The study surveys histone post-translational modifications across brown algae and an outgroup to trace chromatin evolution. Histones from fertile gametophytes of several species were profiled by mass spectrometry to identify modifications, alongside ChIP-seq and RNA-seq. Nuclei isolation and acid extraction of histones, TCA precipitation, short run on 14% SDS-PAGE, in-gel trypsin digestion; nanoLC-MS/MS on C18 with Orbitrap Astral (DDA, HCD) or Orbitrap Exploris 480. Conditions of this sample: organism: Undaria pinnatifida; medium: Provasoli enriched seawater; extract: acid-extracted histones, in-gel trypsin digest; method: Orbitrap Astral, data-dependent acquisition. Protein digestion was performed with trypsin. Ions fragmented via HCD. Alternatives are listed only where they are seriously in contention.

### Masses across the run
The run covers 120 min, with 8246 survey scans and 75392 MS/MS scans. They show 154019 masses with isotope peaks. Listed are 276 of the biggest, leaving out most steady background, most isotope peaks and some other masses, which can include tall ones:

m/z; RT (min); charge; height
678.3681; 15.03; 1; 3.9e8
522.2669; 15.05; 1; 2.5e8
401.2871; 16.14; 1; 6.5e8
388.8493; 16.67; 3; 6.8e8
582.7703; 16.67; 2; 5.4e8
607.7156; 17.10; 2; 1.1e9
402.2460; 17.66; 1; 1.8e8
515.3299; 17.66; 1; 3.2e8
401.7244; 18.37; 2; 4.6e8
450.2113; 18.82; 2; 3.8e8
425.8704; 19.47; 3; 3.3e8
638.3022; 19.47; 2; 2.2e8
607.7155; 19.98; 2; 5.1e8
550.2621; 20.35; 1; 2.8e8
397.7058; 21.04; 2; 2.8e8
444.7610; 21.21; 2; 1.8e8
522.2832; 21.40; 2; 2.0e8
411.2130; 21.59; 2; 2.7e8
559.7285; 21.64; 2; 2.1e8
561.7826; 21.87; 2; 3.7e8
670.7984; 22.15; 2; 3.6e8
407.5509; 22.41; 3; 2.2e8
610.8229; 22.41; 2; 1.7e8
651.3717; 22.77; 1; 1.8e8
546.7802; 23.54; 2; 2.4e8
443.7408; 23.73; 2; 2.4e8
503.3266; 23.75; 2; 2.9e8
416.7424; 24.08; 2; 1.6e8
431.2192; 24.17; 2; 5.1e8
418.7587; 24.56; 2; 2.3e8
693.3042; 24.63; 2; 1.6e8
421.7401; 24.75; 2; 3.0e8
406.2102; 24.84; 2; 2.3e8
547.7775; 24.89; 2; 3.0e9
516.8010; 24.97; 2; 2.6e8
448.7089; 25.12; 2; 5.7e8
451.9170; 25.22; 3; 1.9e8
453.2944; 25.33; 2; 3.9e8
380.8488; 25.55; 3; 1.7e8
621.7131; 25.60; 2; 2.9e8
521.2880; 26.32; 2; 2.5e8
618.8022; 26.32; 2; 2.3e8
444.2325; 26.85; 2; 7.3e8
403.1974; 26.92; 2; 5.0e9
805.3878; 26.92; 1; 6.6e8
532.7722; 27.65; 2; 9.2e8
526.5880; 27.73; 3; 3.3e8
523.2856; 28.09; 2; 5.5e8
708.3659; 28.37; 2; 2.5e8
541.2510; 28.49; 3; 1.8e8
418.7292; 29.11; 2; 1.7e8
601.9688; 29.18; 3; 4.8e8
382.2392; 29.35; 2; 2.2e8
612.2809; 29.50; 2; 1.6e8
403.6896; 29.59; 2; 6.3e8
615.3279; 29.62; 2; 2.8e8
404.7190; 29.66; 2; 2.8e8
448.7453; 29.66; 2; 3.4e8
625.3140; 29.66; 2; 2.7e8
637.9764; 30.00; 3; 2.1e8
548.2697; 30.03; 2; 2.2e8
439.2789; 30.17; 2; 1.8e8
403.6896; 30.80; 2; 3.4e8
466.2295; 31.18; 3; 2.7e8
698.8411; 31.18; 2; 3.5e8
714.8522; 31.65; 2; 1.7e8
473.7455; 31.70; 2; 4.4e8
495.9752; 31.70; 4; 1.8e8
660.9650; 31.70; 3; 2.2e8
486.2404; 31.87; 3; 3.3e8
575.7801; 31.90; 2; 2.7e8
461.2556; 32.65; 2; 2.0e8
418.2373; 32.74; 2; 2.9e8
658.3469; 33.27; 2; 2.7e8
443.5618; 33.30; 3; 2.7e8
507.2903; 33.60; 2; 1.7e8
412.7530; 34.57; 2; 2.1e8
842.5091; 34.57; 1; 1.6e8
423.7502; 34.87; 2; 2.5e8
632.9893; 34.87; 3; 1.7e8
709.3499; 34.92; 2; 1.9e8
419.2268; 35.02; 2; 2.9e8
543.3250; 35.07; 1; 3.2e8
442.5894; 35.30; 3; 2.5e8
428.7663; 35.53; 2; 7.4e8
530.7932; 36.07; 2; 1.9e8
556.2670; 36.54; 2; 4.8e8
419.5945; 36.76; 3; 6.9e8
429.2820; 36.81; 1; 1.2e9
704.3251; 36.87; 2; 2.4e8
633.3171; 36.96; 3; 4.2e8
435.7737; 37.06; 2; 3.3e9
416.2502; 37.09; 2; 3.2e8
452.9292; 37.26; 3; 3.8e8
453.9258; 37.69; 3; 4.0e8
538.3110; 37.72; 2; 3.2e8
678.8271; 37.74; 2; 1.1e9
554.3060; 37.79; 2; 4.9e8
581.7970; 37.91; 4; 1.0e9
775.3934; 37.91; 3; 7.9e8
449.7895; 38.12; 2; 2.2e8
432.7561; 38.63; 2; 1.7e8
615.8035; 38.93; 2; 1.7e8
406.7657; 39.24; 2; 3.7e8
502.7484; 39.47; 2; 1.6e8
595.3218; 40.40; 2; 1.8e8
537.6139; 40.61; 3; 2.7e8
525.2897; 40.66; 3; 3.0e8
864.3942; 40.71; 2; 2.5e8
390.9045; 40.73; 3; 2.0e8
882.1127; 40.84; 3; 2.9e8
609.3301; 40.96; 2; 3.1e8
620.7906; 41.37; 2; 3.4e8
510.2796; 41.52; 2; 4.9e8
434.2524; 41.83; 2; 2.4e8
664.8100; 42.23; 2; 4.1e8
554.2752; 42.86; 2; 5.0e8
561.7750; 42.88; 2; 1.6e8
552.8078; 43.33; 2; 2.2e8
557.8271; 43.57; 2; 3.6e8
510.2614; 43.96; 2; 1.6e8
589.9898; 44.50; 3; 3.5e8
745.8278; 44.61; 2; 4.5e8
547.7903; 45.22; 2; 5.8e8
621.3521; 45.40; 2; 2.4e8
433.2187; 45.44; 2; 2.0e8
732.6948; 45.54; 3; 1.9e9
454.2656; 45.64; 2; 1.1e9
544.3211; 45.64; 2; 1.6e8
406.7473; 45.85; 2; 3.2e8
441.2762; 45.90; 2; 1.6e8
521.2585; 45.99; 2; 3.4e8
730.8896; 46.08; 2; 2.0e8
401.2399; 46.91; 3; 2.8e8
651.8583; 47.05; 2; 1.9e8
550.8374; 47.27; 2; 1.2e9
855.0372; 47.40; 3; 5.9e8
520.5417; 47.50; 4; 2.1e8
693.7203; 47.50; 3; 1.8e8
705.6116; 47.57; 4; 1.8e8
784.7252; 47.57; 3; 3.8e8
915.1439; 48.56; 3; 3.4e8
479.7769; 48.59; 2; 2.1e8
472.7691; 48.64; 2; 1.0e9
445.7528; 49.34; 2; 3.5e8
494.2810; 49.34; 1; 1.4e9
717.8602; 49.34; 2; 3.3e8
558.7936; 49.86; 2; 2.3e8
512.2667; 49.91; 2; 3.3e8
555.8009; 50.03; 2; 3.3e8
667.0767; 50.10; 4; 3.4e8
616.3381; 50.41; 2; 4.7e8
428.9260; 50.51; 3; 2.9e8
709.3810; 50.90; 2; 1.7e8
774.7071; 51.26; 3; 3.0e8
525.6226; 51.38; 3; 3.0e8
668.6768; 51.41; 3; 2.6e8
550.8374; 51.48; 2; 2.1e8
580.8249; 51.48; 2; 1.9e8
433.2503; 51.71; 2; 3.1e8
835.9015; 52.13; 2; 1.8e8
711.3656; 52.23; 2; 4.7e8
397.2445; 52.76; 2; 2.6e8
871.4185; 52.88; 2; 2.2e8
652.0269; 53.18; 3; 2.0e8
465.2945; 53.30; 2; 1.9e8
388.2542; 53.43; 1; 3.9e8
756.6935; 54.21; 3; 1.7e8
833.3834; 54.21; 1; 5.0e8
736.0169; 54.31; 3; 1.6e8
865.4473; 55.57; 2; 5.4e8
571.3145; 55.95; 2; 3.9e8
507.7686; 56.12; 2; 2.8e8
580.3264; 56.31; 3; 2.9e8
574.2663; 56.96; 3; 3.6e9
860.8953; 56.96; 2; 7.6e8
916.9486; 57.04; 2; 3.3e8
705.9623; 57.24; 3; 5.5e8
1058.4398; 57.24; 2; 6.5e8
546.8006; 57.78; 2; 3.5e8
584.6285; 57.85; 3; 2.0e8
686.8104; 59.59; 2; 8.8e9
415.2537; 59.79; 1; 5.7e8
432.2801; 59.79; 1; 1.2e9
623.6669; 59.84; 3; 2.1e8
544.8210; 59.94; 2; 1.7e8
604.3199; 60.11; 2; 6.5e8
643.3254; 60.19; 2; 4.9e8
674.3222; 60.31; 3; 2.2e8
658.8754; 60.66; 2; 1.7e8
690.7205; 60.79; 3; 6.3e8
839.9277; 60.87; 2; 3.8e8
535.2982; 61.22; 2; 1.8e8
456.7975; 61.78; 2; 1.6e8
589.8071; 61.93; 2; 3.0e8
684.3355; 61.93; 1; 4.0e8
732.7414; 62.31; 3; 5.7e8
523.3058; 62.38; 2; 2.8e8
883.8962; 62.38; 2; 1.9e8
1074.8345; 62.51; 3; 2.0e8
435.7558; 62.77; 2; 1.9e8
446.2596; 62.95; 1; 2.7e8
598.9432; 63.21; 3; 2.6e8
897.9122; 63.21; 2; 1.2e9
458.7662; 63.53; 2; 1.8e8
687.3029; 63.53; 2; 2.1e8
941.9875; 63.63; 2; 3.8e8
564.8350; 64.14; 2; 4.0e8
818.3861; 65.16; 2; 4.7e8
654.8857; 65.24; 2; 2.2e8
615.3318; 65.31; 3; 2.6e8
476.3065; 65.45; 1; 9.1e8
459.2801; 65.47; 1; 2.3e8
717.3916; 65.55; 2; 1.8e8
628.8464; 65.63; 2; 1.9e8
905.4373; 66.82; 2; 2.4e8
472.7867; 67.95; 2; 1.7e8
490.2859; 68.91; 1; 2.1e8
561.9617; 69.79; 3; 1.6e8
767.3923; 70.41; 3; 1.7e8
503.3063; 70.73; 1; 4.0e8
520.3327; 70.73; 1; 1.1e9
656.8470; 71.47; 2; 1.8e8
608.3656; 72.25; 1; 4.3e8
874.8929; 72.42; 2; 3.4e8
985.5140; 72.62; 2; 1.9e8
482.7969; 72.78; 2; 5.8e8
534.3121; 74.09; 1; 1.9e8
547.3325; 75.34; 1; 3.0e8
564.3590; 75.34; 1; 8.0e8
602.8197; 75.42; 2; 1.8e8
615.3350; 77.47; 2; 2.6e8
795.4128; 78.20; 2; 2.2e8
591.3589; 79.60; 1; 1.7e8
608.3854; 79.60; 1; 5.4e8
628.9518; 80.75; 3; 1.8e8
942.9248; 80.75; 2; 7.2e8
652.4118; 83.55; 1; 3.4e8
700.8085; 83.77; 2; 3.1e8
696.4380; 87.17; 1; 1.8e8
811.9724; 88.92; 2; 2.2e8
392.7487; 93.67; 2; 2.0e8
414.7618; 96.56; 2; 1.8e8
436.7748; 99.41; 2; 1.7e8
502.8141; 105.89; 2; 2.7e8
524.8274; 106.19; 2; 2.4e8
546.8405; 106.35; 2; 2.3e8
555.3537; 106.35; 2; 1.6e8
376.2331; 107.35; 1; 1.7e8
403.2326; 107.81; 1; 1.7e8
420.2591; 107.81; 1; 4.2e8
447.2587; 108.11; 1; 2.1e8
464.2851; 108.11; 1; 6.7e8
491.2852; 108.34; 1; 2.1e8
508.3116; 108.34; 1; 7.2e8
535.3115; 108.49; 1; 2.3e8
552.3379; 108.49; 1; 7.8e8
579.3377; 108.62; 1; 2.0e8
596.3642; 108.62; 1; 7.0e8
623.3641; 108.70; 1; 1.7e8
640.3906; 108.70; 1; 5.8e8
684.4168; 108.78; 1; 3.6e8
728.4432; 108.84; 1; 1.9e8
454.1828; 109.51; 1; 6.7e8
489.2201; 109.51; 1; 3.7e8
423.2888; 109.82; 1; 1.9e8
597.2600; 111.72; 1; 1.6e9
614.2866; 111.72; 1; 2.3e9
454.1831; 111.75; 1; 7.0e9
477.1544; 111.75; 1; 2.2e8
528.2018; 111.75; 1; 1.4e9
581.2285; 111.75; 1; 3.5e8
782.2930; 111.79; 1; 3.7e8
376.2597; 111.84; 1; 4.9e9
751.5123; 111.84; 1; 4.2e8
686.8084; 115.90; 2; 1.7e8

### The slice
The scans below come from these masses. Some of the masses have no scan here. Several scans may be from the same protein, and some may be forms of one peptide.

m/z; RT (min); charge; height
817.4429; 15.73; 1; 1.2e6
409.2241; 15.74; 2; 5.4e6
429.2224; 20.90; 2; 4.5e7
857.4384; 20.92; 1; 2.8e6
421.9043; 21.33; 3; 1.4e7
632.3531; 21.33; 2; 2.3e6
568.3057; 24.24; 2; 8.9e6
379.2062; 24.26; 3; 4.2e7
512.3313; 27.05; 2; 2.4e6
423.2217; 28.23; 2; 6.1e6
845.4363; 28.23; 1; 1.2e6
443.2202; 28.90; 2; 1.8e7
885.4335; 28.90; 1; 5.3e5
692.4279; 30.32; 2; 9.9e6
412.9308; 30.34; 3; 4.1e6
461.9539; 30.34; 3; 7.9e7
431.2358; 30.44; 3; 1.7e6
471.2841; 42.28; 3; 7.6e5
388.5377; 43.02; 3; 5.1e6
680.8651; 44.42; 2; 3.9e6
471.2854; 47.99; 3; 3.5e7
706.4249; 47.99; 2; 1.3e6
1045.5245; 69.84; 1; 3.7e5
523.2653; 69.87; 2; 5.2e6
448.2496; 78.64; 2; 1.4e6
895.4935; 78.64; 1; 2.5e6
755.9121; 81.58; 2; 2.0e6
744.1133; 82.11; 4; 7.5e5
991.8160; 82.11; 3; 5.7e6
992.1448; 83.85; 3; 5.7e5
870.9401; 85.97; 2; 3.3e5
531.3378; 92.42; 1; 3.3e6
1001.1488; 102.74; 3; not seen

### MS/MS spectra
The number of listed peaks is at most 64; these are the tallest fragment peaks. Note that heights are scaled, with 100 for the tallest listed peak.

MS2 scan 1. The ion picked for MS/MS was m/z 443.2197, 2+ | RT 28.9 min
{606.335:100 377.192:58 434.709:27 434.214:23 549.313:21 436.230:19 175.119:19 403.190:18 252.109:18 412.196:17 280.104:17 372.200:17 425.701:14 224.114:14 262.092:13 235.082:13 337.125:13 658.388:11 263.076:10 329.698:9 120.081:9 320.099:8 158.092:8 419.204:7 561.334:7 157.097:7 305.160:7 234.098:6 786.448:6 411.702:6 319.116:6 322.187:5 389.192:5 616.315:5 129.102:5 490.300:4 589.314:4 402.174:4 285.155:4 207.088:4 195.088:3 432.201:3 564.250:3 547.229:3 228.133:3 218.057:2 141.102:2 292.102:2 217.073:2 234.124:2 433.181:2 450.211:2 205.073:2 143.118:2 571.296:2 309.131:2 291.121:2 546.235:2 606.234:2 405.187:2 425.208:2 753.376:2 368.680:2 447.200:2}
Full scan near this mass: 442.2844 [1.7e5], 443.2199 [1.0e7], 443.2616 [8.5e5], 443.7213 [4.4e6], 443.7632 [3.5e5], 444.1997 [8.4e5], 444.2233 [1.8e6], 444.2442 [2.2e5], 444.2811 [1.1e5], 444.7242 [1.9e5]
What each peak is: 175.119 (y1); 322.187 (y2); 436.230 (y3); 549.313 (y4); 606.335 (y5); 372.200 (y6++); 280.104 (b2); 337.125 (b3); 450.211 (b4); 564.250 (b5); 158.092 (y1-NH3); 305.160 (y2-NH3); 419.204 (y3-NH3); 589.314 (y5-NH3); 262.092 (b2-H2O); 263.076 (b2-NH3); 319.116 (b3-H2O); 320.099 (b3-NH3); 432.201 (b4-H2O); 433.181 (b4-NH3); 547.229 (b5-NH3); 252.109 (a2); 309.131 (a3); 434.214 (precursor-H2O++); 434.709 (precursor-NH3++); 195.088 (int(HG)); 228.133 (int(IN)); 285.155 (int(GIN)); 120.081 (imm. F)
Best match: [+27.9949]-NHGINFR, probability 90%

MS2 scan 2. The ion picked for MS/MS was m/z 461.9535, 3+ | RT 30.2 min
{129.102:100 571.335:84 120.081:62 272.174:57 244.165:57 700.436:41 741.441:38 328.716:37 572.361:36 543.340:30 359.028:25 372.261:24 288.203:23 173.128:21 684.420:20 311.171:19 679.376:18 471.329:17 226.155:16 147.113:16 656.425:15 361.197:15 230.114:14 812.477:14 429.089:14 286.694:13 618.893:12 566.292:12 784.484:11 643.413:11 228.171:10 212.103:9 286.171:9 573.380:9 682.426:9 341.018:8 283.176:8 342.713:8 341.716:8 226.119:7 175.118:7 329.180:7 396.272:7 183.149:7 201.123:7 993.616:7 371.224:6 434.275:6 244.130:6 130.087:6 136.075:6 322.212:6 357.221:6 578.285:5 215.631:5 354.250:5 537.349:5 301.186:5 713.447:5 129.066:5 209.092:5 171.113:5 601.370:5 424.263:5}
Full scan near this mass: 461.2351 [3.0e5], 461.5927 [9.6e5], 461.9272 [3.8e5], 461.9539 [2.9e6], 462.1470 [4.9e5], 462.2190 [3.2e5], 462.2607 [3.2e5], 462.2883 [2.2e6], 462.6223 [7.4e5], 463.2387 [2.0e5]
What each peak is: 147.113 (y1); 244.165 (y2); 372.261 (y3); 471.329 (y4); 286.694 (y5++); 643.413 (y6); 322.212 (y6++); 700.436 (y7); 618.893 (y12++); 361.197 (b3); 571.335 (b5); 286.171 (b5++); 684.420 (b6); 342.713 (b6++); 741.441 (b7); 371.224 (b7++); 812.477 (b8); 129.102 (y1-H2O); 130.087 (y1-NH3); 226.155 (y2-H2O); 354.250 (y3-H2O); 682.426 (y7-H2O); 341.716 (y7-H2O++); 543.340 (a5); 656.425 (a6); 713.447 (a7); 784.484 (a8); 129.066 (int(GA)); 171.113 (int(LG)); 173.128 (int(TV-CO)); 201.123 (int(TV)); 212.103 (int(GAT-H2O)); 228.171 (int(VK)); 230.114 (int(GAT)); 329.180 (int(GATV)); 120.081 (imm. F)
Best match: FGRPLLGATVKPK, probability 99%

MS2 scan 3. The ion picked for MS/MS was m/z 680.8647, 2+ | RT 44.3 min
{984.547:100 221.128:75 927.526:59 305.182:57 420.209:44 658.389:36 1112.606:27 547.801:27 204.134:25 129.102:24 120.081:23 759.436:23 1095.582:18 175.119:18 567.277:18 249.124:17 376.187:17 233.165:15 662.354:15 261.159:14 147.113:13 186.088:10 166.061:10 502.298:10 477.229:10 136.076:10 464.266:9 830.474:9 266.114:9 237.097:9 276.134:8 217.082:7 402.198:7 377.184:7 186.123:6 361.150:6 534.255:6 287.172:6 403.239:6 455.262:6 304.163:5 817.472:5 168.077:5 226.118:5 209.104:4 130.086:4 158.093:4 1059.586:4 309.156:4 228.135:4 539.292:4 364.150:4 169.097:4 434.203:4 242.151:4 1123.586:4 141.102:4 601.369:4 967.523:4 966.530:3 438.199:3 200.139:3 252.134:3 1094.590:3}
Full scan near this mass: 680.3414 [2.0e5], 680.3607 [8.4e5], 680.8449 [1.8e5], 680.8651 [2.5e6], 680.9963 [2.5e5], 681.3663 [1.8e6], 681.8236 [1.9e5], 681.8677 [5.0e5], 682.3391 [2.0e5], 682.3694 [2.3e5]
What each peak is: 175.119 (y1); 304.163 (y2); 502.298 (y4); 601.369 (y5); 658.389 (y6); 759.436 (y7); 830.474 (y8); 927.526 (y9); 464.266 (y9++); 984.547 (y10); 1112.606 (y11); 249.124 (b2); 377.184 (b3); 434.203 (b4); 158.093 (y1-NH3); 455.262 (y9-H2O++); 966.530 (y10-H2O); 967.523 (y10-NH3); 1094.590 (y11-H2O); 1095.582 (y11-NH3); 547.801 (y11-H2O++); 221.128 (a2); 141.102 (int(PA-CO)); 169.097 (int(PA)); 186.088 (int(QG)); 226.118 (int(GPA)); 276.134 (int(FQ)); 120.081 (imm. F)
Best match: TFQGPATGVVVER, probability 99%

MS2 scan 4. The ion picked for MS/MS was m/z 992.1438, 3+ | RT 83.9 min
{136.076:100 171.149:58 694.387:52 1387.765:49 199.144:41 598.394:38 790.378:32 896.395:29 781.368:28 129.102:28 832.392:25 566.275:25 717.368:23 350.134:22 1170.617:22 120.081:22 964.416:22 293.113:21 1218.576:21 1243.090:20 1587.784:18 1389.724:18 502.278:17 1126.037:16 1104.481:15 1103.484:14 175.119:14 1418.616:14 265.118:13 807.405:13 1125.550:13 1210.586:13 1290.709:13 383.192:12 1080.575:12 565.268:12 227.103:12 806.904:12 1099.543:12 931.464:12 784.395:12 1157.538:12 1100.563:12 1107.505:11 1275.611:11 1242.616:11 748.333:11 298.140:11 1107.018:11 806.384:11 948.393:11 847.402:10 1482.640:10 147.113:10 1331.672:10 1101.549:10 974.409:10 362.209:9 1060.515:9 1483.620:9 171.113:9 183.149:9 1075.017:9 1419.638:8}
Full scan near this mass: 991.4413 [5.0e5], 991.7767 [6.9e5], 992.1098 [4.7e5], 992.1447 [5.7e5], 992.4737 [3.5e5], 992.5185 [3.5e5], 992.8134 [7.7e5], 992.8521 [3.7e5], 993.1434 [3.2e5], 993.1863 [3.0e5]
What each peak is: 175.119 (y1); 566.275 (y4); 781.368 (y6); 896.395 (y7); 1107.018 (y19++); 1157.538 (y20++); 199.144 (b2); 362.209 (b3); 502.278 (y4-CH4SO); 717.368 (y6-CH4SO); 832.392 (y7-CH4SO); 1418.616 (y12-CH4SO); 1075.017 (y19-CH4SO++); 171.149 (a2); 350.134 (int(YEG)); 120.081 (imm. F); 136.076 (imm. Y)
Best match: VVYEGLTGGLDFLKDDENIN[+0.9840]SQPFM[+15.9949]R, probability 85%; alternatively something unlisted, probability 15%

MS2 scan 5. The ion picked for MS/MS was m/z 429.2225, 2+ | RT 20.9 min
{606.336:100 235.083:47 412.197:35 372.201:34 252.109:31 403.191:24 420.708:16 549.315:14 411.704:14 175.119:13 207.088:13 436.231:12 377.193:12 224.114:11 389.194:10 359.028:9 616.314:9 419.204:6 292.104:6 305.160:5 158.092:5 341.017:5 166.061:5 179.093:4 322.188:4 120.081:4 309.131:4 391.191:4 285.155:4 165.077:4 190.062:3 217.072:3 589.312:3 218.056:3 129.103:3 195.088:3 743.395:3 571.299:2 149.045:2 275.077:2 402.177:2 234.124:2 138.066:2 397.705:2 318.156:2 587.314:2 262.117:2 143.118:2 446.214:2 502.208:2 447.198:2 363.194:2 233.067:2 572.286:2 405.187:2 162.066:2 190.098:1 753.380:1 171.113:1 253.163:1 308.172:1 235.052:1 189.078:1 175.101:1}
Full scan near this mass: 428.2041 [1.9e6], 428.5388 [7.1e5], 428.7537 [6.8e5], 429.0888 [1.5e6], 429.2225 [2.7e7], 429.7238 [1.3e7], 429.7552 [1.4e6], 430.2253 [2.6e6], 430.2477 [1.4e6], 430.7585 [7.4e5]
Compared with scan 1, this peptide measures about 27.99 Da lighter. Recurring here: that scan's y1, y2, y3, y4, y5 and y6++. Moved by the same mass: scan 1's b2 to 252.109, b3 to 309.131.
What each peak is: 175.119 (y1); 322.188 (y2); 436.231 (y3); 549.315 (y4); 606.336 (y5); 743.395 (y6); 372.201 (y6++); 252.109 (b2); 309.131 (b3); 158.092 (y1-NH3); 305.160 (y2-NH3); 419.204 (y3-NH3); 589.312 (y5-NH3); 235.083 (b2-NH3); 292.104 (b3-NH3); 405.187 (b4-NH3); 224.114 (a2); 420.708 (precursor-NH3++); 143.118 (int(GI-CO)); 171.113 (int(GI)); 195.088 (int(HG)); 234.124 (int(NF-CO)); 262.117 (int(NF)); 285.155 (int(GIN)); 308.172 (int(HGI)); 120.081 (imm. F)
Best match: NHGINFR, probability 99%

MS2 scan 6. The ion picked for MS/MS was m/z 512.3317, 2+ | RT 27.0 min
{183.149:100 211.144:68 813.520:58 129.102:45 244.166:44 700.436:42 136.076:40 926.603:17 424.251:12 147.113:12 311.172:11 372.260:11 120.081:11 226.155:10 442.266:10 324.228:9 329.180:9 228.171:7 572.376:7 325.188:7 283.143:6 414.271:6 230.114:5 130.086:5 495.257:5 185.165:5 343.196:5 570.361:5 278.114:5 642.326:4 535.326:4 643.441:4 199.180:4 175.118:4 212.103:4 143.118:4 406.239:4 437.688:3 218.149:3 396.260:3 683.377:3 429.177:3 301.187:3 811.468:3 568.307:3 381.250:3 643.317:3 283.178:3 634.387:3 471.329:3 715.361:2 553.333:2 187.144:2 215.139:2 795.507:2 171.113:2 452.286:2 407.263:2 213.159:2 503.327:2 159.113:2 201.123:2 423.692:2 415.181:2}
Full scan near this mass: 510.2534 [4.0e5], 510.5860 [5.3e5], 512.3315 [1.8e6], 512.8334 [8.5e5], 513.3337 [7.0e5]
Compared with scan 2, the neutral mass is about 360.19 Da lighter. The peaks in common include scan 2's y1, y2, y3, y4 and y7. Moved by the same mass: that scan's b5 to 211.144 (b2 here), b6 to 324.228 (b3 here), b7 to 381.250 (b4 here), b8 to 452.286 (b5 here).
What each peak is: 147.113 (y1); 244.166 (y2); 372.260 (y3); 471.329 (y4); 572.376 (y5); 700.436 (y7); 813.520 (y8); 407.263 (y8++); 926.603 (y9); 211.144 (b2); 324.228 (b3); 381.250 (b4); 452.286 (b5); 553.333 (b6); 129.102 (y1-H2O); 130.086 (y1-NH3); 226.155 (y2-H2O); 795.507 (y8-H2O); 535.326 (b6-H2O); 634.387 (b7-H2O); 183.149 (a2); 503.327 (precursor-H2O++); 143.118 (int(LG-CO)); 171.113 (int(LG)); 201.123 (int(TV)); 212.103 (int(GAT-H2O)); 228.171 (int(VK)); 230.114 (int(GAT)); 329.180 (int(GATV)); 343.196 (int(LGAT))
Best match: PLLGATVKPK, probability 99%

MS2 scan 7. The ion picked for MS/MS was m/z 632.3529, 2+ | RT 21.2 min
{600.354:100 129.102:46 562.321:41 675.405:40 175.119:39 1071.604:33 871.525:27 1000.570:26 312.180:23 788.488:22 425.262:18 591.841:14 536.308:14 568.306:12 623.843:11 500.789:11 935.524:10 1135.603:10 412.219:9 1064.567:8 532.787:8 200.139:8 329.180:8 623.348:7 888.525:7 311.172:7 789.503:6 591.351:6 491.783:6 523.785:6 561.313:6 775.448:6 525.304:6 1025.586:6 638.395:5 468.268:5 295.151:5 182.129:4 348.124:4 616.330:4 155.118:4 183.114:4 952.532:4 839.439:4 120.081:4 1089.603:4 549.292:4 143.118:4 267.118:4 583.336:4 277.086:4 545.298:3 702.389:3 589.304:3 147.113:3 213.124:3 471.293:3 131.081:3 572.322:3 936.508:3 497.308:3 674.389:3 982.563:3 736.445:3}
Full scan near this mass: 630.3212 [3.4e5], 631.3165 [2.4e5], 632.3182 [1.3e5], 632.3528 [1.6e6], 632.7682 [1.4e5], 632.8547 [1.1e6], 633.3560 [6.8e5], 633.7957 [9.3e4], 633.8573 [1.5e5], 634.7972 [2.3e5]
What each peak is: 175.119 (y1); 312.180 (y2); 425.262 (y3); 562.321 (y4); 675.405 (y5); 788.488 (y6); 935.524 (y7); 468.268 (y7++); 1064.567 (y8); 532.787 (y8++); 1135.603 (y9); 568.306 (y9++); 200.139 (b2); 329.180 (b3); 589.304 (b5); 295.151 (b5++); 702.389 (b6); 839.439 (b7); 952.532 (b8); 545.298 (b9++); 871.525 (y7-CH4SO); 1000.570 (y8-CH4SO); 500.789 (y8-CH4SO++); 523.785 (y8-H2O++); 1071.604 (y9-CH4SO); 536.308 (y9-CH4SO++); 182.129 (b2-H2O); 183.114 (b2-NH3); 311.172 (b3-H2O); 412.219 (b4-CH4SO); 525.304 (b5-CH4SO); 775.448 (b7-CH4SO); 888.525 (b8-CH4SO); 1025.586 (b9-CH4SO); 674.389 (a6); 600.354 (precursor-CH4SO++); 623.348 (precursor-H2O++); 623.843 (precursor-NH3++); 277.086 (int(EM[+15.9949])); 348.124 (int(AEM[+15.9949]))
Best match: KAEM[+15.9949]ILHLHR, probability 99%

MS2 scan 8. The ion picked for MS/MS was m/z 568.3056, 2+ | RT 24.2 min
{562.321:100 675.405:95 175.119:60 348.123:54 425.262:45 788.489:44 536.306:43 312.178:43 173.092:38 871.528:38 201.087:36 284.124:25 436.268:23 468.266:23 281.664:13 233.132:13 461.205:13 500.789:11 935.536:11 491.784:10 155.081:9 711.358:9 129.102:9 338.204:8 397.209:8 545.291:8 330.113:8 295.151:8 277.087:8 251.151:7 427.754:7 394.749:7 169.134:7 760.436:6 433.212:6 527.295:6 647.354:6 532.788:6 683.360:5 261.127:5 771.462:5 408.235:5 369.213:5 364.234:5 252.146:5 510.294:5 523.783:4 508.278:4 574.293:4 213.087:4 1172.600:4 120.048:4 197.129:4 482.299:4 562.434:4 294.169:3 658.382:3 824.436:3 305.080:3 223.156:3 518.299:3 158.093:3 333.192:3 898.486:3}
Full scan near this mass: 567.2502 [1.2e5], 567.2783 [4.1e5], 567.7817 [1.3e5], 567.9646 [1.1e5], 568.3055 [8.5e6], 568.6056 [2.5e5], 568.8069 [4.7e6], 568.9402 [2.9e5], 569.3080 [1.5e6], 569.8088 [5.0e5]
Against scan 7, this peptide measures about 128.09 Da lighter. Recurring here: that scan's y1, y2, y3, y4, y5, y6, y7++ and y8++. Shifted by that mass: scan 7's b3 to 201.087 (b2 here), b5 to 461.205 (b4 here), b6 to 574.293 (b5 here), b8 to 824.436 (b7 here).
What each peak is: 175.119 (y1); 312.178 (y2); 425.262 (y3); 562.321 (y4); 281.664 (y4++); 675.405 (y5); 338.204 (y5++); 788.489 (y6); 394.749 (y6++); 468.266 (y7++); 532.788 (y8++); 201.087 (b2); 348.123 (b3); 461.205 (b4); 574.293 (b5); 824.436 (b7); 158.093 (y1-NH3); 294.169 (y2-H2O); 295.151 (y2-NH3); 408.235 (y3-NH3); 545.291 (y4-NH3); 658.382 (y5-NH3); 771.462 (y6-NH3); 871.528 (y7-CH4SO); 436.268 (y7-CH4SO++); 500.789 (y8-CH4SO++); 523.783 (y8-H2O++); 284.124 (b3-CH4SO); 330.113 (b3-H2O); 397.209 (b4-CH4SO); 510.294 (b5-CH4SO); 647.354 (b6-CH4SO); 760.436 (b7-CH4SO); 173.092 (a2); 433.212 (a4); 536.306 (precursor-CH4SO++); 223.156 (int(LH-CO)); 233.132 (int(M[+15.9949]I-CO)); 251.151 (int(LH)); 261.127 (int(M[+15.9949]I)); 277.087 (int(EM[+15.9949])); 364.234 (int(ILH))
Best match: AEM[+15.9949]ILHLHR, probability 99%

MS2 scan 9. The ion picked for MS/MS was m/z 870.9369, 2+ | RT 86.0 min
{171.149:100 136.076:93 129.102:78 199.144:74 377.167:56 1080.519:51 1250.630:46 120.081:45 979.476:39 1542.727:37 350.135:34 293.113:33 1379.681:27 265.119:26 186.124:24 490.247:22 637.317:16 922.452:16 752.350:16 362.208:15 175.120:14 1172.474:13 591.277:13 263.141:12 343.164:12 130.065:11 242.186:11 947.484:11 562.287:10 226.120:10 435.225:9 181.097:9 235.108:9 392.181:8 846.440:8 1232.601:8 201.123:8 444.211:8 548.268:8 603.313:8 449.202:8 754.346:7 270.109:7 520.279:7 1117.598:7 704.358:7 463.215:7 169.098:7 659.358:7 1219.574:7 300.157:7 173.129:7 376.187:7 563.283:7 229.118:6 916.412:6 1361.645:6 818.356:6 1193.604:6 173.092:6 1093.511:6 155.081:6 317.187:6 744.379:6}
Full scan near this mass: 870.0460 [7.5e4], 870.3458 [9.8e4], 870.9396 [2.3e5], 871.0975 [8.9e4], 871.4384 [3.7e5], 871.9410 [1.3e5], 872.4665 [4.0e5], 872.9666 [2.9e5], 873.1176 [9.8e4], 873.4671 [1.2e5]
What each peak is: 377.167 (y3); 490.247 (y4); 637.317 (y5); 752.350 (y6); 922.452 (y8); 979.476 (y9); 1080.519 (y10); 1193.604 (y11); 1250.630 (y12); 1379.681 (y13); 1542.727 (y14); 199.144 (b2); 362.208 (b3); 548.268 (b5); 1232.601 (y12-H2O); 1361.645 (y13-H2O); 744.379 (b7-H2O); 171.149 (a2); 520.279 (a5); 201.123 (int(LD-CO)); 229.118 (int(LD)); 242.186 (int(LK)); 263.141 (int(VY)); 265.119 (int(YE-CO)); 293.113 (int(YE)); 300.157 (int(EGL)); 343.164 (int(GGLD)); 350.135 (int(YEG)); 376.187 (int(LDF)); 392.181 (int(VYE)); 449.202 (int(VYEG)); 120.081 (imm. F); 136.076 (imm. Y)
Best match: VVYEGLTGGLDFLKDD, probability 99%

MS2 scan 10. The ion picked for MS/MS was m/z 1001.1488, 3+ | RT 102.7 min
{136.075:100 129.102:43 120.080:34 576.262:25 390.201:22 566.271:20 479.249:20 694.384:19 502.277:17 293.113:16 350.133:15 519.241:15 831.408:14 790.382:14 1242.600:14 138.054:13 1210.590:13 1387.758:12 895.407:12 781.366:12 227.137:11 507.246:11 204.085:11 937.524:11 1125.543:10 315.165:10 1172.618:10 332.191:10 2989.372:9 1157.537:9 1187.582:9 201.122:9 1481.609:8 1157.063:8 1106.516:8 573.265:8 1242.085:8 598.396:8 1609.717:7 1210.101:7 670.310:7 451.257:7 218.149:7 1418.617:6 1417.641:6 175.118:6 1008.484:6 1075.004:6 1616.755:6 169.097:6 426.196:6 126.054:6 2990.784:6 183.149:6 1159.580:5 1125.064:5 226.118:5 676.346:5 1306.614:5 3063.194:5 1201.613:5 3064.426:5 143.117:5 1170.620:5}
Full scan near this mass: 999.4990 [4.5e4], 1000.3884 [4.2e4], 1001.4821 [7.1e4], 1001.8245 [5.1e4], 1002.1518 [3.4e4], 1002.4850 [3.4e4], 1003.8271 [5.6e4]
Against scan 4, this peptide measures about 27.01 Da heavier. The peaks in common include scan 4's y1, y4 and y6.
What each peak is: 175.118 (y1); 566.271 (y4); 781.366 (y6); 895.407 (y7); 1008.484 (y8); 1481.609 (y12); 1609.717 (y13); 1106.516 (y19++); 1242.085 (y22++); 1306.614 (y23++); 227.137 (b2); 390.201 (b3); 519.241 (b4); 576.262 (b5); 790.382 (b7); 502.277 (y4-CH4SO); 831.408 (y7-CH4SO); 315.165 (int(INS)); 350.133 (int(YEG)); 120.080 (imm. F); 136.075 (imm. Y)
Best match: [+27.9949]-VVYEGLTGGLDFLKDDENINSQPFM[+15.9949]R, probability 85%; alternatively something unlisted, probability 15%

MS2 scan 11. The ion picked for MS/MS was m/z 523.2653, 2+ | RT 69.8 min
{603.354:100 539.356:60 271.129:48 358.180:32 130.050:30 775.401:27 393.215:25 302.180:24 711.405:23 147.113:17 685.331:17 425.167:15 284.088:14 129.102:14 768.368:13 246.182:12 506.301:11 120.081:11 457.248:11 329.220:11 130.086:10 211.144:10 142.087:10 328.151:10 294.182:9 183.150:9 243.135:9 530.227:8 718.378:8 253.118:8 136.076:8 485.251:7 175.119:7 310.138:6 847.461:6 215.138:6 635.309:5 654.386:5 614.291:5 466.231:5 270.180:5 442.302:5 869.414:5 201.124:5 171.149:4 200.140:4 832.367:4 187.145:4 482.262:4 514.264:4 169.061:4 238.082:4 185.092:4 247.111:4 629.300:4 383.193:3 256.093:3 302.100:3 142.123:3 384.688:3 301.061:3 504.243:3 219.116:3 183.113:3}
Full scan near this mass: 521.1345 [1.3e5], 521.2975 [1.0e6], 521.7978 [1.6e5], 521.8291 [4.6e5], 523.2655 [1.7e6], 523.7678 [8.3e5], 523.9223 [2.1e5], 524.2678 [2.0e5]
What each peak is: 147.113 (y1); 246.182 (y2); 393.215 (y3); 506.301 (y4); 603.354 (y5); 302.180 (y5++); 718.378 (y6); 775.401 (y7); 142.087 (b1); 271.129 (b2); 328.151 (b3); 129.102 (y1-H2O); 130.086 (y1-NH3); 329.220 (y3-CH4SO); 442.302 (y4-CH4SO); 539.356 (y5-CH4SO); 270.180 (y5-CH4SO++); 654.386 (y6-CH4SO); 711.405 (y7-CH4SO); 253.118 (b2-H2O); 310.138 (b3-H2O); 425.167 (b4-H2O); 635.309 (b6-H2O); 243.135 (a2); 514.264 (precursor-H2O++); 183.150 (int(PL-CO)); 211.144 (int(PL)); 219.116 (int(M[+15.9949]V-CO)); 247.111 (int(M[+15.9949]V)); 284.088 (int(EGD-H2O)); 302.100 (int(EGD)); 358.180 (int(PLM[+15.9949])); 383.193 (int(GDPL)); 457.248 (int(PLM[+15.9949]V))
Best match: [+27.9949]-LEGDPLM[+15.9949]VK, probability 85%; alternatively something unlisted, probability 15%

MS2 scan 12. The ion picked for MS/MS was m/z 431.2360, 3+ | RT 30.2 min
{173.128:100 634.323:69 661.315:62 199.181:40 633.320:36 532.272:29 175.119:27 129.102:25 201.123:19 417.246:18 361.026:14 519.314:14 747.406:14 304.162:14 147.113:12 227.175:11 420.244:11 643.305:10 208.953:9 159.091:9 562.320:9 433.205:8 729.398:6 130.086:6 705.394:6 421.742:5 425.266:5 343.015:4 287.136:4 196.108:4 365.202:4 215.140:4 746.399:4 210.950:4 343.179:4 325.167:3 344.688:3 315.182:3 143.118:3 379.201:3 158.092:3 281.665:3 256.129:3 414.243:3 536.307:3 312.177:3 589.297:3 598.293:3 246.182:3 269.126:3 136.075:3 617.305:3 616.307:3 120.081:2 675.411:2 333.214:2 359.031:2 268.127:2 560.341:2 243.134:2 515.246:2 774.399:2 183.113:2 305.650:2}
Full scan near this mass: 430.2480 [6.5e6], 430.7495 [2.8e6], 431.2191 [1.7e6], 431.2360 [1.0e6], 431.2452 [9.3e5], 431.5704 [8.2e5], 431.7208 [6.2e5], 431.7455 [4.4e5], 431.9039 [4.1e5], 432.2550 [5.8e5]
What each peak is: -
Best match: unassigned

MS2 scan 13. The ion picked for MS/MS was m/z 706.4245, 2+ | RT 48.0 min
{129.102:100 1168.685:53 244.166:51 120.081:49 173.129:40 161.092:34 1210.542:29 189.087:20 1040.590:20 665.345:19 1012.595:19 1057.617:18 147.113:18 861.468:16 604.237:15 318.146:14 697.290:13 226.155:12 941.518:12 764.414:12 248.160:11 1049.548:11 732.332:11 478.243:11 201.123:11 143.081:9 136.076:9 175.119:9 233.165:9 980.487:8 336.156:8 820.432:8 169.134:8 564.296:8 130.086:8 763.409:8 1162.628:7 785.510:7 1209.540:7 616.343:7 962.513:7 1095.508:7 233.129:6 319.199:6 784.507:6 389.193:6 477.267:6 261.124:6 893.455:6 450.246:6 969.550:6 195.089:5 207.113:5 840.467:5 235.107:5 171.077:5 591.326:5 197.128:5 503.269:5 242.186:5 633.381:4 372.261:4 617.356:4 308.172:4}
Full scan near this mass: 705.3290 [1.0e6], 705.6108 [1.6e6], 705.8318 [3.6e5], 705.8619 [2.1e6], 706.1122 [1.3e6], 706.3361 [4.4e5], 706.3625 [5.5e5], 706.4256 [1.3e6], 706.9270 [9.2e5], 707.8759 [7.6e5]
Relative to scan 2, this peptide measures about 28.00 Da heavier. Recurring here: scan 2's y1, y2 and y3. Moved by the same mass: scan 2's b3 to 389.193, b8 to 840.467.
What each peak is: 147.113 (y1); 244.166 (y2); 372.261 (y3); 389.193 (b3); 840.467 (b8); 941.518 (b9); 1040.590 (b10); 1168.685 (b11); 129.102 (y1-H2O); 130.086 (y1-NH3); 226.155 (y2-H2O); 1012.595 (a10); 120.081 (imm. F)
Best match: [+27.9949]-FGRPLLGATVKPK, probability 55%; alternatively something unlisted, probability 45%

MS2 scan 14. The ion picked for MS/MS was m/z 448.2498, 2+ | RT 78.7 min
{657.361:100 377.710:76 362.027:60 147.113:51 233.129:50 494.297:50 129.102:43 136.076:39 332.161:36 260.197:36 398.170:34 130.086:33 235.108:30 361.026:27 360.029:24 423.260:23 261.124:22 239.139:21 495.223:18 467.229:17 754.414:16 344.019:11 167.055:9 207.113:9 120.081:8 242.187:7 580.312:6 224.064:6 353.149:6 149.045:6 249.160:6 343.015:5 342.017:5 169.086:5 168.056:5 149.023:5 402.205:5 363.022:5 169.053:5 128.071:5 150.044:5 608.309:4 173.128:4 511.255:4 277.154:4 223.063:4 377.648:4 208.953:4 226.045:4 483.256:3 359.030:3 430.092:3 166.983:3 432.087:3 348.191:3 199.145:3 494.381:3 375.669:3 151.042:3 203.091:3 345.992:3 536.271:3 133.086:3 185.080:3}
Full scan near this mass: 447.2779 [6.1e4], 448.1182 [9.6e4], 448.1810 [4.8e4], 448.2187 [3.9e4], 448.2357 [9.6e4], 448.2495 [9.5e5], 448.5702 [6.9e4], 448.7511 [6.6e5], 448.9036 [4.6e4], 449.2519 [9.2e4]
What each peak is: 147.113 (y1); 260.197 (y2); 423.260 (y3); 494.297 (y4); 657.361 (y5); 754.414 (y6); 377.710 (y6++); 239.139 (b2); 402.205 (b3); 129.102 (y1-H2O); 130.086 (y1-NH3); 242.187 (y2-H2O); 207.113 (int(YA-CO)); 233.129 (int(PY-CO)); 235.108 (int(YA)); 249.160 (int(YL-CO)); 261.124 (int(PY)); 277.154 (int(YL)); 332.161 (int(PYA)); 348.191 (int(AYL)); 398.170 (int(YAY)); 495.223 (int(PYAY)); 511.255 (int(YAYL)); 608.309 (int(PYAYL)); 136.076 (imm. Y)
Best match: [+27.9949]-IPYAYLK, probability 90%

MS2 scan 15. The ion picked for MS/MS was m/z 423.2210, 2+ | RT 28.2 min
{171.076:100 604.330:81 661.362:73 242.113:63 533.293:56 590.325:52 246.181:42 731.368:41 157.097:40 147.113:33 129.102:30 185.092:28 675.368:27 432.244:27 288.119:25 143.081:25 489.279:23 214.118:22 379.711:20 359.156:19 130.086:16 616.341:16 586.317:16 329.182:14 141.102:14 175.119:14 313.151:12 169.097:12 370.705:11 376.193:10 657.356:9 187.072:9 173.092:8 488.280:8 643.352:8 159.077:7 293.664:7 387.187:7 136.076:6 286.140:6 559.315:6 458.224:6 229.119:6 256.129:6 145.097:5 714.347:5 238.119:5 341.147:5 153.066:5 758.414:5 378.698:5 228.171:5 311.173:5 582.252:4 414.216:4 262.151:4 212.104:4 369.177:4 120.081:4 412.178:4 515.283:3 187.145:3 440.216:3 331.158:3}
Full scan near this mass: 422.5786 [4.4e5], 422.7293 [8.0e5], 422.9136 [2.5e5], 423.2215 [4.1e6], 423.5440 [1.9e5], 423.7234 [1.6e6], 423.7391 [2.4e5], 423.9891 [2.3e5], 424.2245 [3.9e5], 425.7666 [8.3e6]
What each peak is: 147.113 (y1); 246.181 (y2); 432.244 (y4); 533.293 (y5); 604.330 (y6); 675.368 (y7); 171.076 (b2); 242.113 (b3); 313.151 (b4); 129.102 (y1-H2O); 130.086 (y1-NH3); 228.171 (y2-H2O); 515.283 (y5-H2O); 586.317 (y6-H2O); 293.664 (y6-H2O++); 657.356 (y7-H2O); 329.182 (y7-H2O++); 153.066 (b2-H2O); 582.252 (b7-H2O); 143.081 (a2); 214.118 (a3); 414.216 (precursor-H2O++); 145.097 (int(AT-CO)); 159.077 (int(TG)); 173.092 (int(AT)); 187.072 (int(GE)); 229.119 (int(EV)); 286.140 (int(GEV)); 288.119 (int(TGE)); 359.156 (int(ATGE)); 387.187 (int(TGEV))
Best match: [+27.9949]-AAAATGEVK, probability 85%; alternatively something unlisted, probability 15%

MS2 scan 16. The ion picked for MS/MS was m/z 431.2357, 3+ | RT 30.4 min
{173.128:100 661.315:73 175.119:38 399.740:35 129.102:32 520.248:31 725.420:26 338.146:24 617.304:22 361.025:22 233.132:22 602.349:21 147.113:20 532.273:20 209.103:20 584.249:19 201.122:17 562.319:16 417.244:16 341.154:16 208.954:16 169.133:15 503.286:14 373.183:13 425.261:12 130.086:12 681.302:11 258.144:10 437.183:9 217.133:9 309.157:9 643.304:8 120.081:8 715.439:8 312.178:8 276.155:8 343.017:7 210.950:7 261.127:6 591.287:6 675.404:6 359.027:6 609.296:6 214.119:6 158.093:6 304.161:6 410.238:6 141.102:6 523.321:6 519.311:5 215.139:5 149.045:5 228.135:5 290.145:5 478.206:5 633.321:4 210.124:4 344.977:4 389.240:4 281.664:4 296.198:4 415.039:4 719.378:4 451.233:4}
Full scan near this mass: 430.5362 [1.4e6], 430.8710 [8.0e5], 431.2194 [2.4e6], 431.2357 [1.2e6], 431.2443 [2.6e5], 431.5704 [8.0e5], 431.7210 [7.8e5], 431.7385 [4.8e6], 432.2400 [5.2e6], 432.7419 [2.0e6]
What each peak is: 175.119 (y1); 312.178 (y2); 425.261 (y3); 562.319 (y4); 281.664 (y4++); 675.404 (y5); 228.135 (b2); 617.304 (b5); 309.157 (b5++); 158.093 (y1-NH3); 210.124 (b2-H2O); 129.102 (a1)
Best match: [+27.9949]-KAEM[+15.9949]ILHLHR, probability 30%; alternatively something unlisted, probability 70%

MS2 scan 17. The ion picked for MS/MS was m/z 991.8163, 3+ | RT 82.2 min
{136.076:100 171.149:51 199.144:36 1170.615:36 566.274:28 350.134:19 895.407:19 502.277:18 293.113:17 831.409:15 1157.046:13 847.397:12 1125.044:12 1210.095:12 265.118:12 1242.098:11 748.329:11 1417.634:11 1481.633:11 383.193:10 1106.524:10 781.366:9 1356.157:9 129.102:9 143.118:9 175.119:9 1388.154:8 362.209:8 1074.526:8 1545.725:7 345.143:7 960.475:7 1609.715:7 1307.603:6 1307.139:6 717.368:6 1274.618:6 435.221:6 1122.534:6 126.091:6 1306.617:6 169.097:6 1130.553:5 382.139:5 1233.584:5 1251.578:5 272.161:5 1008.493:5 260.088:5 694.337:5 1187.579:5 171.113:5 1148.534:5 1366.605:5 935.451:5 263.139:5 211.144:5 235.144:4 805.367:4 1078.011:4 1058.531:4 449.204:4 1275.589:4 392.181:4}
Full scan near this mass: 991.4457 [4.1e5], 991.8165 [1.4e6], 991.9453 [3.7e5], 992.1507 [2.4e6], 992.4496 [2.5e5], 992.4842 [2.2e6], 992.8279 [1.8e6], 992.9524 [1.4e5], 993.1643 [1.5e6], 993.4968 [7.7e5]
Relative to scan 4, this peptide measures about 0.98 Da lighter. The peaks in common include scan 4's b2, b3, y1, y4 and y6. Moved by the same mass, divided by the ion's charge: scan 4's y7 to 895.407, y19++ to 1106.524, y20++ to 1157.046.
What each peak is: 175.119 (y1); 566.274 (y4); 694.337 (y5); 781.366 (y6); 895.407 (y7); 1008.493 (y8); 1122.534 (y9); 1251.578 (y10); 1366.605 (y11); 1481.633 (y12); 1609.715 (y13); 805.367 (y13++); 935.451 (y15++); 1078.011 (y18++); 1106.524 (y19++); 1157.046 (y20++); 1242.098 (y22++); 1306.617 (y23++); 1388.154 (y24++); 199.144 (b2); 362.209 (b3); 502.277 (y4-CH4SO); 717.368 (y6-CH4SO); 831.409 (y7-CH4SO); 1058.531 (y9-CH4SO); 1187.579 (y10-CH4SO); 1417.634 (y12-CH4SO); 1545.725 (y13-CH4SO); 1074.526 (y19-CH4SO++); 1125.044 (y20-CH4SO++); 1148.534 (y20-NH3++); 1210.095 (y22-CH4SO++); 1274.618 (y23-CH4SO++); 1356.157 (y24-CH4SO++); 171.149 (a2); 143.118 (int(GL-CO)); 171.113 (int(GL)); 235.144 (int(VY-CO)); 263.139 (int(VY)); 265.118 (int(YE-CO)); 272.161 (int(GLT)); 293.113 (int(YE)); 350.134 (int(YEG)); 392.181 (int(VYE)); 449.204 (int(VYEG)); 136.076 (imm. Y)
Best match: VVYEGLTGGLDFLKDDENINSQPFM[+15.9949]R, probability 99%

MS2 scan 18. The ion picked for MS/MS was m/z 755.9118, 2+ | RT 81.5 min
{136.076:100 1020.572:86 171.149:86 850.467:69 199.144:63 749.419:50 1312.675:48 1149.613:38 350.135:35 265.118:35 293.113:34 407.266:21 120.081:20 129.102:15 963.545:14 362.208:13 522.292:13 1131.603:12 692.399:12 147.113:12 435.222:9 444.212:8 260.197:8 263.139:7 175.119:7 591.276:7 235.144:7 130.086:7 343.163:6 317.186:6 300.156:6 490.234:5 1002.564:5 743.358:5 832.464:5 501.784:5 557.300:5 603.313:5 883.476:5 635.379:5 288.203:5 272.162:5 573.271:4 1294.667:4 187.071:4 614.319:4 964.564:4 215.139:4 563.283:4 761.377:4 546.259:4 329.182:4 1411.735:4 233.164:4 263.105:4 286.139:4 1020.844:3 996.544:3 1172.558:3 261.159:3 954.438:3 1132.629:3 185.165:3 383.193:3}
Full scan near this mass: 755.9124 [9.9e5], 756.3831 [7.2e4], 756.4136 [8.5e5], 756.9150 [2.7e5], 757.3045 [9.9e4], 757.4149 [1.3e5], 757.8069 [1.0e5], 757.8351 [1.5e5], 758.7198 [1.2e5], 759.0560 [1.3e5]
Relative to scan 9, the neutral mass is about 230.05 Da lighter. Shared peaks include that scan's b2 and b3. Shifted by that mass: scan 9's y3 to 147.113 (y1 here), y4 to 260.197 (y2 here), y5 to 407.266 (y3 here), y6 to 522.292 (y4 here), y8 to 692.399 (y6 here).
What each peak is: 147.113 (y1); 260.197 (y2); 407.266 (y3); 522.292 (y4); 635.379 (y5); 692.399 (y6); 749.419 (y7); 850.467 (y8); 963.545 (y9); 1020.572 (y10); 1149.613 (y11); 1312.675 (y12); 1411.735 (y13); 199.144 (b2); 362.208 (b3); 129.102 (y1-H2O); 130.086 (y1-NH3); 832.464 (y8-H2O); 1002.564 (y10-H2O); 501.784 (y10-H2O++); 1131.603 (y11-H2O); 1294.667 (y12-H2O); 171.149 (a2); 187.071 (int(EG)); 215.139 (int(LT)); 233.164 (int(FL-CO)); 235.144 (int(VY-CO)); 261.159 (int(FL)); 263.105 (int(DF)); 263.139 (int(VY)); 265.118 (int(YE-CO)); 272.162 (int(GLT)); 286.139 (int(GLD)); 293.113 (int(YE)); 300.156 (int(EGL)); 329.182 (int(GLTG)); 343.163 (int(GGLD)); 350.135 (int(YEG)); 120.081 (imm. F); 136.076 (imm. Y)
Best match: VVYEGLTGGLDFLK, probability 99%

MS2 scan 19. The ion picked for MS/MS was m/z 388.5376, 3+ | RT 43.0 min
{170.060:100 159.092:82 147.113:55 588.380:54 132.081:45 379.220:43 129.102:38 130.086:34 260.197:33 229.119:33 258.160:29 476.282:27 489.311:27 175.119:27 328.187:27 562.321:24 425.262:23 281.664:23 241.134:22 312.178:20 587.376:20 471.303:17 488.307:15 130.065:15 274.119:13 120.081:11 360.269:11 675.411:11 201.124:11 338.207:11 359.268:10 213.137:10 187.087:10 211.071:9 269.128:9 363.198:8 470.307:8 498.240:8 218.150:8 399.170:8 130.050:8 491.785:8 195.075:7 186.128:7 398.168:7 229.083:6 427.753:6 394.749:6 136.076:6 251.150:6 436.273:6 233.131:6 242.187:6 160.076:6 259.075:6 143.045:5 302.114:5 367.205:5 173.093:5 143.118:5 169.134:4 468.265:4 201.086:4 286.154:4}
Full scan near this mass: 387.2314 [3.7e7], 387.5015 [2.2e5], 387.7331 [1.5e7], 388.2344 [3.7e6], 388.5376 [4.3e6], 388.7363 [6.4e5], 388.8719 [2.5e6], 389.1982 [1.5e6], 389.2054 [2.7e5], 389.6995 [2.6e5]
Relative to scan 8, this peptide measures about 27.99 Da heavier. The peaks in common include scan 8's y2, y3, y4, y4++, y5, y5++, y6++ and y7++. Shifted by that mass: scan 8's b2 to 229.083.
What each peak is: 175.119 (y1); 312.178 (y2); 425.262 (y3); 213.137 (y3++); 562.321 (y4); 281.664 (y4++); 675.411 (y5); 338.207 (y5++); 394.749 (y6++); 468.265 (y7++); 229.083 (b2); 211.071 (b2-H2O); 201.086 (a2); 367.205 (precursor-CH4SO+++)
Best match: [+27.9949]-AEM[+15.9949]ILHLHR, probability 75%; alternatively something unlisted, probability 25%

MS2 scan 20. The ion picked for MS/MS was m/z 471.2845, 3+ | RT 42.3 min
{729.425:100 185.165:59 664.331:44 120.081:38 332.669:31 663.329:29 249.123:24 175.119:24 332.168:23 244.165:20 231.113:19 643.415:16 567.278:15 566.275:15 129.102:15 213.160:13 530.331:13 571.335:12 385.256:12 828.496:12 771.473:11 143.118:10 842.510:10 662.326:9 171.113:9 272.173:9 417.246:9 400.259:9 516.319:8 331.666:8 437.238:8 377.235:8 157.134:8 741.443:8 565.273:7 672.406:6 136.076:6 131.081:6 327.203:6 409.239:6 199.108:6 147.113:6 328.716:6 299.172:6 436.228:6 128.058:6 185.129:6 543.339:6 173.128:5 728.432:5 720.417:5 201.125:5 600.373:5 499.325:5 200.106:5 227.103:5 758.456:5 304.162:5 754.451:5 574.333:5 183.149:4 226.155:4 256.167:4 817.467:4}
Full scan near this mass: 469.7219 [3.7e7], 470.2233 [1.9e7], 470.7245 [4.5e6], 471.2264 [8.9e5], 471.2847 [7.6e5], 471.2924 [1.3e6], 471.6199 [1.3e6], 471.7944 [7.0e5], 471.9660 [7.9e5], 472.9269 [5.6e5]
What each peak is: 147.113 (y1); 244.165 (y2); 400.259 (y3); 499.325 (y4); 600.373 (y5); 728.432 (y7); 571.335 (b5); 741.443 (b7); 129.102 (y1-H2O); 226.155 (y2-H2O); 327.203 (y6-H2O++); 543.339 (a5); 120.081 (imm. F)
Best match: FGRPLLGATVK[+27.9949]PK, probability 40%; alternatively something unlisted, probability 60%

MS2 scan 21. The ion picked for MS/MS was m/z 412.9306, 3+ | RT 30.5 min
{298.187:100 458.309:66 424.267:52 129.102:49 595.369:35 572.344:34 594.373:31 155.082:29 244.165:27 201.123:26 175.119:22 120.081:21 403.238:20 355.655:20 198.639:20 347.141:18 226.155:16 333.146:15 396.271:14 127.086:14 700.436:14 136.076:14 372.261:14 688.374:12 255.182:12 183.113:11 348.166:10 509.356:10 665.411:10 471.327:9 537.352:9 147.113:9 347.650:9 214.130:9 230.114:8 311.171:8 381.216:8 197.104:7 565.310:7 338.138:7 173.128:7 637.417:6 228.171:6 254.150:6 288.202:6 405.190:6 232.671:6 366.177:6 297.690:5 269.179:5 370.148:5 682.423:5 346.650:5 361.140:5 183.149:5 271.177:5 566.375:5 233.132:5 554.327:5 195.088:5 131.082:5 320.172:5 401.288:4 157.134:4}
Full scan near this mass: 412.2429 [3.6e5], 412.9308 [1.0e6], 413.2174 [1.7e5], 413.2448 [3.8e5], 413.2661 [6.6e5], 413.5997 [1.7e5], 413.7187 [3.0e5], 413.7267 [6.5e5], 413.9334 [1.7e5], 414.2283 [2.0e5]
Compared with scan 2, the neutral mass is about 147.07 Da lighter. The two peak together, so the shorter may have broken off the longer in the ion source. Shared peaks include that scan's y1, y2, y3, y4 and y7. Shifted by that mass, divided by the ion's charge: that scan's b3 to 214.130 (b2 here), b5 to 424.267 (b4 here), b6 to 537.352 (b5 here), b6++ to 269.179 (b5++ here), b7 to 594.373 (b6 here).
What each peak is: 147.113 (y1); 244.165 (y2); 372.261 (y3); 471.327 (y4); 700.436 (y7); 214.130 (b2); 424.267 (b4); 537.352 (b5); 269.179 (b5++); 594.373 (b6); 297.690 (b6++); 665.411 (b7); 129.102 (y1-H2O); 226.155 (y2-H2O); 682.423 (y7-H2O); 197.104 (b2-NH3); 396.271 (a4); 509.356 (a5); 566.375 (a6); 637.417 (a7); 230.114 (int(GAT))
Best match: GRPLLGATVKPK, probability 99%

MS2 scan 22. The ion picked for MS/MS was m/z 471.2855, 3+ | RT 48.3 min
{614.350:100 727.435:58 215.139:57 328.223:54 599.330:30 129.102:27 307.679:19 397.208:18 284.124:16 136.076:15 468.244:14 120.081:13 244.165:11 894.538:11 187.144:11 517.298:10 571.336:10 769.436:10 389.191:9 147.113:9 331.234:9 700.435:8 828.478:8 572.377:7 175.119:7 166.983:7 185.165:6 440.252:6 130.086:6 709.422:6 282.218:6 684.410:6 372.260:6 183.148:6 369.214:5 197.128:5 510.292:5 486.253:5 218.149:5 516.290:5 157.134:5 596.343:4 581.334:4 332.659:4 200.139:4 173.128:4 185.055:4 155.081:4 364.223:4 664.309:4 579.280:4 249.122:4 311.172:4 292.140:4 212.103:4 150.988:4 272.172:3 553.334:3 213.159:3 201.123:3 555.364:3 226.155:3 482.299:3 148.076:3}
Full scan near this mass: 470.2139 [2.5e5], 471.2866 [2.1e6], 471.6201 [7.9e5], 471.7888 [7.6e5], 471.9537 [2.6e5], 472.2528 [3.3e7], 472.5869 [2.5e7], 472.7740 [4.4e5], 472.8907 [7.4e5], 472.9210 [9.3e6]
Relative to scan 2, the neutral mass is about 28.00 Da heavier. Shared peaks include scan 2's y1, y2, y3 and y7. Shifted by that mass: scan 2's b3 to 389.191, b5 to 599.330, b7 to 769.436.
What each peak is: 147.113 (y1); 244.165 (y2); 372.260 (y3); 572.377 (y5); 700.435 (y7); 389.191 (b3); 599.330 (b5); 769.436 (b7); 129.102 (y1-H2O); 130.086 (y1-NH3); 226.155 (y2-H2O); 148.076 (a1); 571.336 (a5); 120.081 (imm. F)
Best match: [+27.9949]-FGRPLLGATVKPK, probability 60%; alternatively something unlisted, probability 40%

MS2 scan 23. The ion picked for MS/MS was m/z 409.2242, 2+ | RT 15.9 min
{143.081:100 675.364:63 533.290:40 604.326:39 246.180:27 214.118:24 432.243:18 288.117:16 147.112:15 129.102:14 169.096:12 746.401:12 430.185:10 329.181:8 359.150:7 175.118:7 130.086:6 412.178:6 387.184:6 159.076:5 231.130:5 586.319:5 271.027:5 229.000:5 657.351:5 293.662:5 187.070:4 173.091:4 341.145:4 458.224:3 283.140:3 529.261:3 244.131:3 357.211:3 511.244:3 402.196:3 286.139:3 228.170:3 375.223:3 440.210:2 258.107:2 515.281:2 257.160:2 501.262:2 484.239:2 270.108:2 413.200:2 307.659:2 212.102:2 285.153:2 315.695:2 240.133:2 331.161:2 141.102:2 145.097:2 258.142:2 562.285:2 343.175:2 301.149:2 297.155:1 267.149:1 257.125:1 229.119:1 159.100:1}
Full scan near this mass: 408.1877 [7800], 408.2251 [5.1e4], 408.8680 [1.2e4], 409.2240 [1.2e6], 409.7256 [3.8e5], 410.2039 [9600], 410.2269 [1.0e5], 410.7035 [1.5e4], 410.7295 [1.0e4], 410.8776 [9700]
Against scan 15, the neutral mass is about 27.99 Da lighter. The peaks in common include that scan's y1, y2, y4, y5, y6 and y7. Moved by the same mass: that scan's b2 to 143.081, b3 to 214.118, b4 to 285.153.
What each peak is: 147.112 (y1); 246.180 (y2); 375.223 (y3); 432.243 (y4); 533.290 (y5); 267.149 (y5++); 604.326 (y6); 675.364 (y7); 746.401 (y8); 143.081 (b2); 214.118 (b3); 285.153 (b4); 129.102 (y1-H2O); 130.086 (y1-NH3); 228.170 (y2-H2O); 357.211 (y3-H2O); 515.281 (y5-H2O); 258.142 (y5-H2O++); 586.319 (y6-H2O); 293.662 (y6-H2O++); 657.351 (y7-H2O); 329.181 (y7-H2O++); 257.160 (a4); 145.097 (int(AT-CO)); 159.076 (int(TG)); 173.091 (int(AT)); 187.070 (int(GE)); 229.119 (int(EV)); 270.108 (int(TGE-H2O)); 286.139 (int(GEV)); 288.117 (int(TGE)); 301.149 (int(AATG)); 387.184 (int(TGEV))
Best match: AAAATGEVK, probability 99%

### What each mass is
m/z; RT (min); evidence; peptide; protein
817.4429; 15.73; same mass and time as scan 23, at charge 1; AAAATGEVK; rbcL
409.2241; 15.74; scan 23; AAAATGEVK; rbcL
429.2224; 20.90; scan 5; NHGINFR; rbcL
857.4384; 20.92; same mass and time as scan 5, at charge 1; NHGINFR; rbcL
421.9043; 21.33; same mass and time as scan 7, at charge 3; KAEM[+15.9949]ILHLHR; rbcL
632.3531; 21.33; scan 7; KAEM[+15.9949]ILHLHR; rbcL
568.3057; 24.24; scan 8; AEM[+15.9949]ILHLHR; rbcL
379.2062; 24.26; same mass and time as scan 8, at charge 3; AEM[+15.9949]ILHLHR; rbcL
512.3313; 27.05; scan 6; PLLGATVKPK; rbcL
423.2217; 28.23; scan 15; [+27.9949]-AAAATGEVK; rbcL
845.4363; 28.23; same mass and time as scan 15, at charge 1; [+27.9949]-AAAATGEVK; rbcL
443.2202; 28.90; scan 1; [+27.9949]-NHGINFR; rbcL
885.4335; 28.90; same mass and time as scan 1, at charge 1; [+27.9949]-NHGINFR; rbcL
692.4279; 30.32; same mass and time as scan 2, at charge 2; FGRPLLGATVKPK; rbcL
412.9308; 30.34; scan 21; GRPLLGATVKPK; rbcL
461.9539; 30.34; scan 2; FGRPLLGATVKPK; rbcL
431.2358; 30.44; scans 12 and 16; [+27.9949]-KAEM[+15.9949]ILHLHR (only a guess); rbcL, if the peptide is right
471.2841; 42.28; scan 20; FGRPLLGATVK[+27.9949]PK (only a guess); rbcL, if the peptide is right
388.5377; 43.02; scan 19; [+27.9949]-AEM[+15.9949]ILHLHR (uncertain); rbcL, if the peptide is right
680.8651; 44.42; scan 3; TFQGPATGVVVER; rbcL
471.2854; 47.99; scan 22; [+27.9949]-FGRPLLGATVKPK (uncertain); rbcL, if the peptide is right
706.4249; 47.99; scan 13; [+27.9949]-FGRPLLGATVKPK (uncertain); rbcL, if the peptide is right
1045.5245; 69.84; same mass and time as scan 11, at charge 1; [+27.9949]-LEGDPLM[+15.9949]VK; rbcL
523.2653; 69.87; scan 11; [+27.9949]-LEGDPLM[+15.9949]VK; rbcL
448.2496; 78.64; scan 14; [+27.9949]-IPYAYLK; rbcL
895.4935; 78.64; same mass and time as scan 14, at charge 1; [+27.9949]-IPYAYLK; rbcL
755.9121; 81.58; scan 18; VVYEGLTGGLDFLK; rbcL
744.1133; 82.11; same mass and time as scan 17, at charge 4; VVYEGLTGGLDFLKDDENINSQPFM[+15.9949]R; rbcL
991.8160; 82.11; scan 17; VVYEGLTGGLDFLKDDENINSQPFM[+15.9949]R; rbcL
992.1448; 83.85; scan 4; VVYEGLTGGLDFLKDDENIN[+0.9840]SQPFM[+15.9949]R; rbcL
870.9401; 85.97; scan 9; VVYEGLTGGLDFLKDD; rbcL
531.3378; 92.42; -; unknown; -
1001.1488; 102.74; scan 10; [+27.9949]-VVYEGLTGGLDFLKDDENINSQPFM[+15.9949]R; rbcL

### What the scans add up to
- Scans 1, 2, 3, 4, 5, 6, 7, 8, 9, 10, 11, 14, 15, 17, 18, 21 and 23: 13 peptides of Ribulose bisphosphate carboxylase large chain (rbcL, A0A6B7IIP2, Scytosiphon promiscuus). These scans cover residues 144-163, 169-181, 192-217, 232-240, 289-298, 309-315 and 338-346 of its 488 residues. Scans 13, 16, 19, 20 and 22 may belong here too.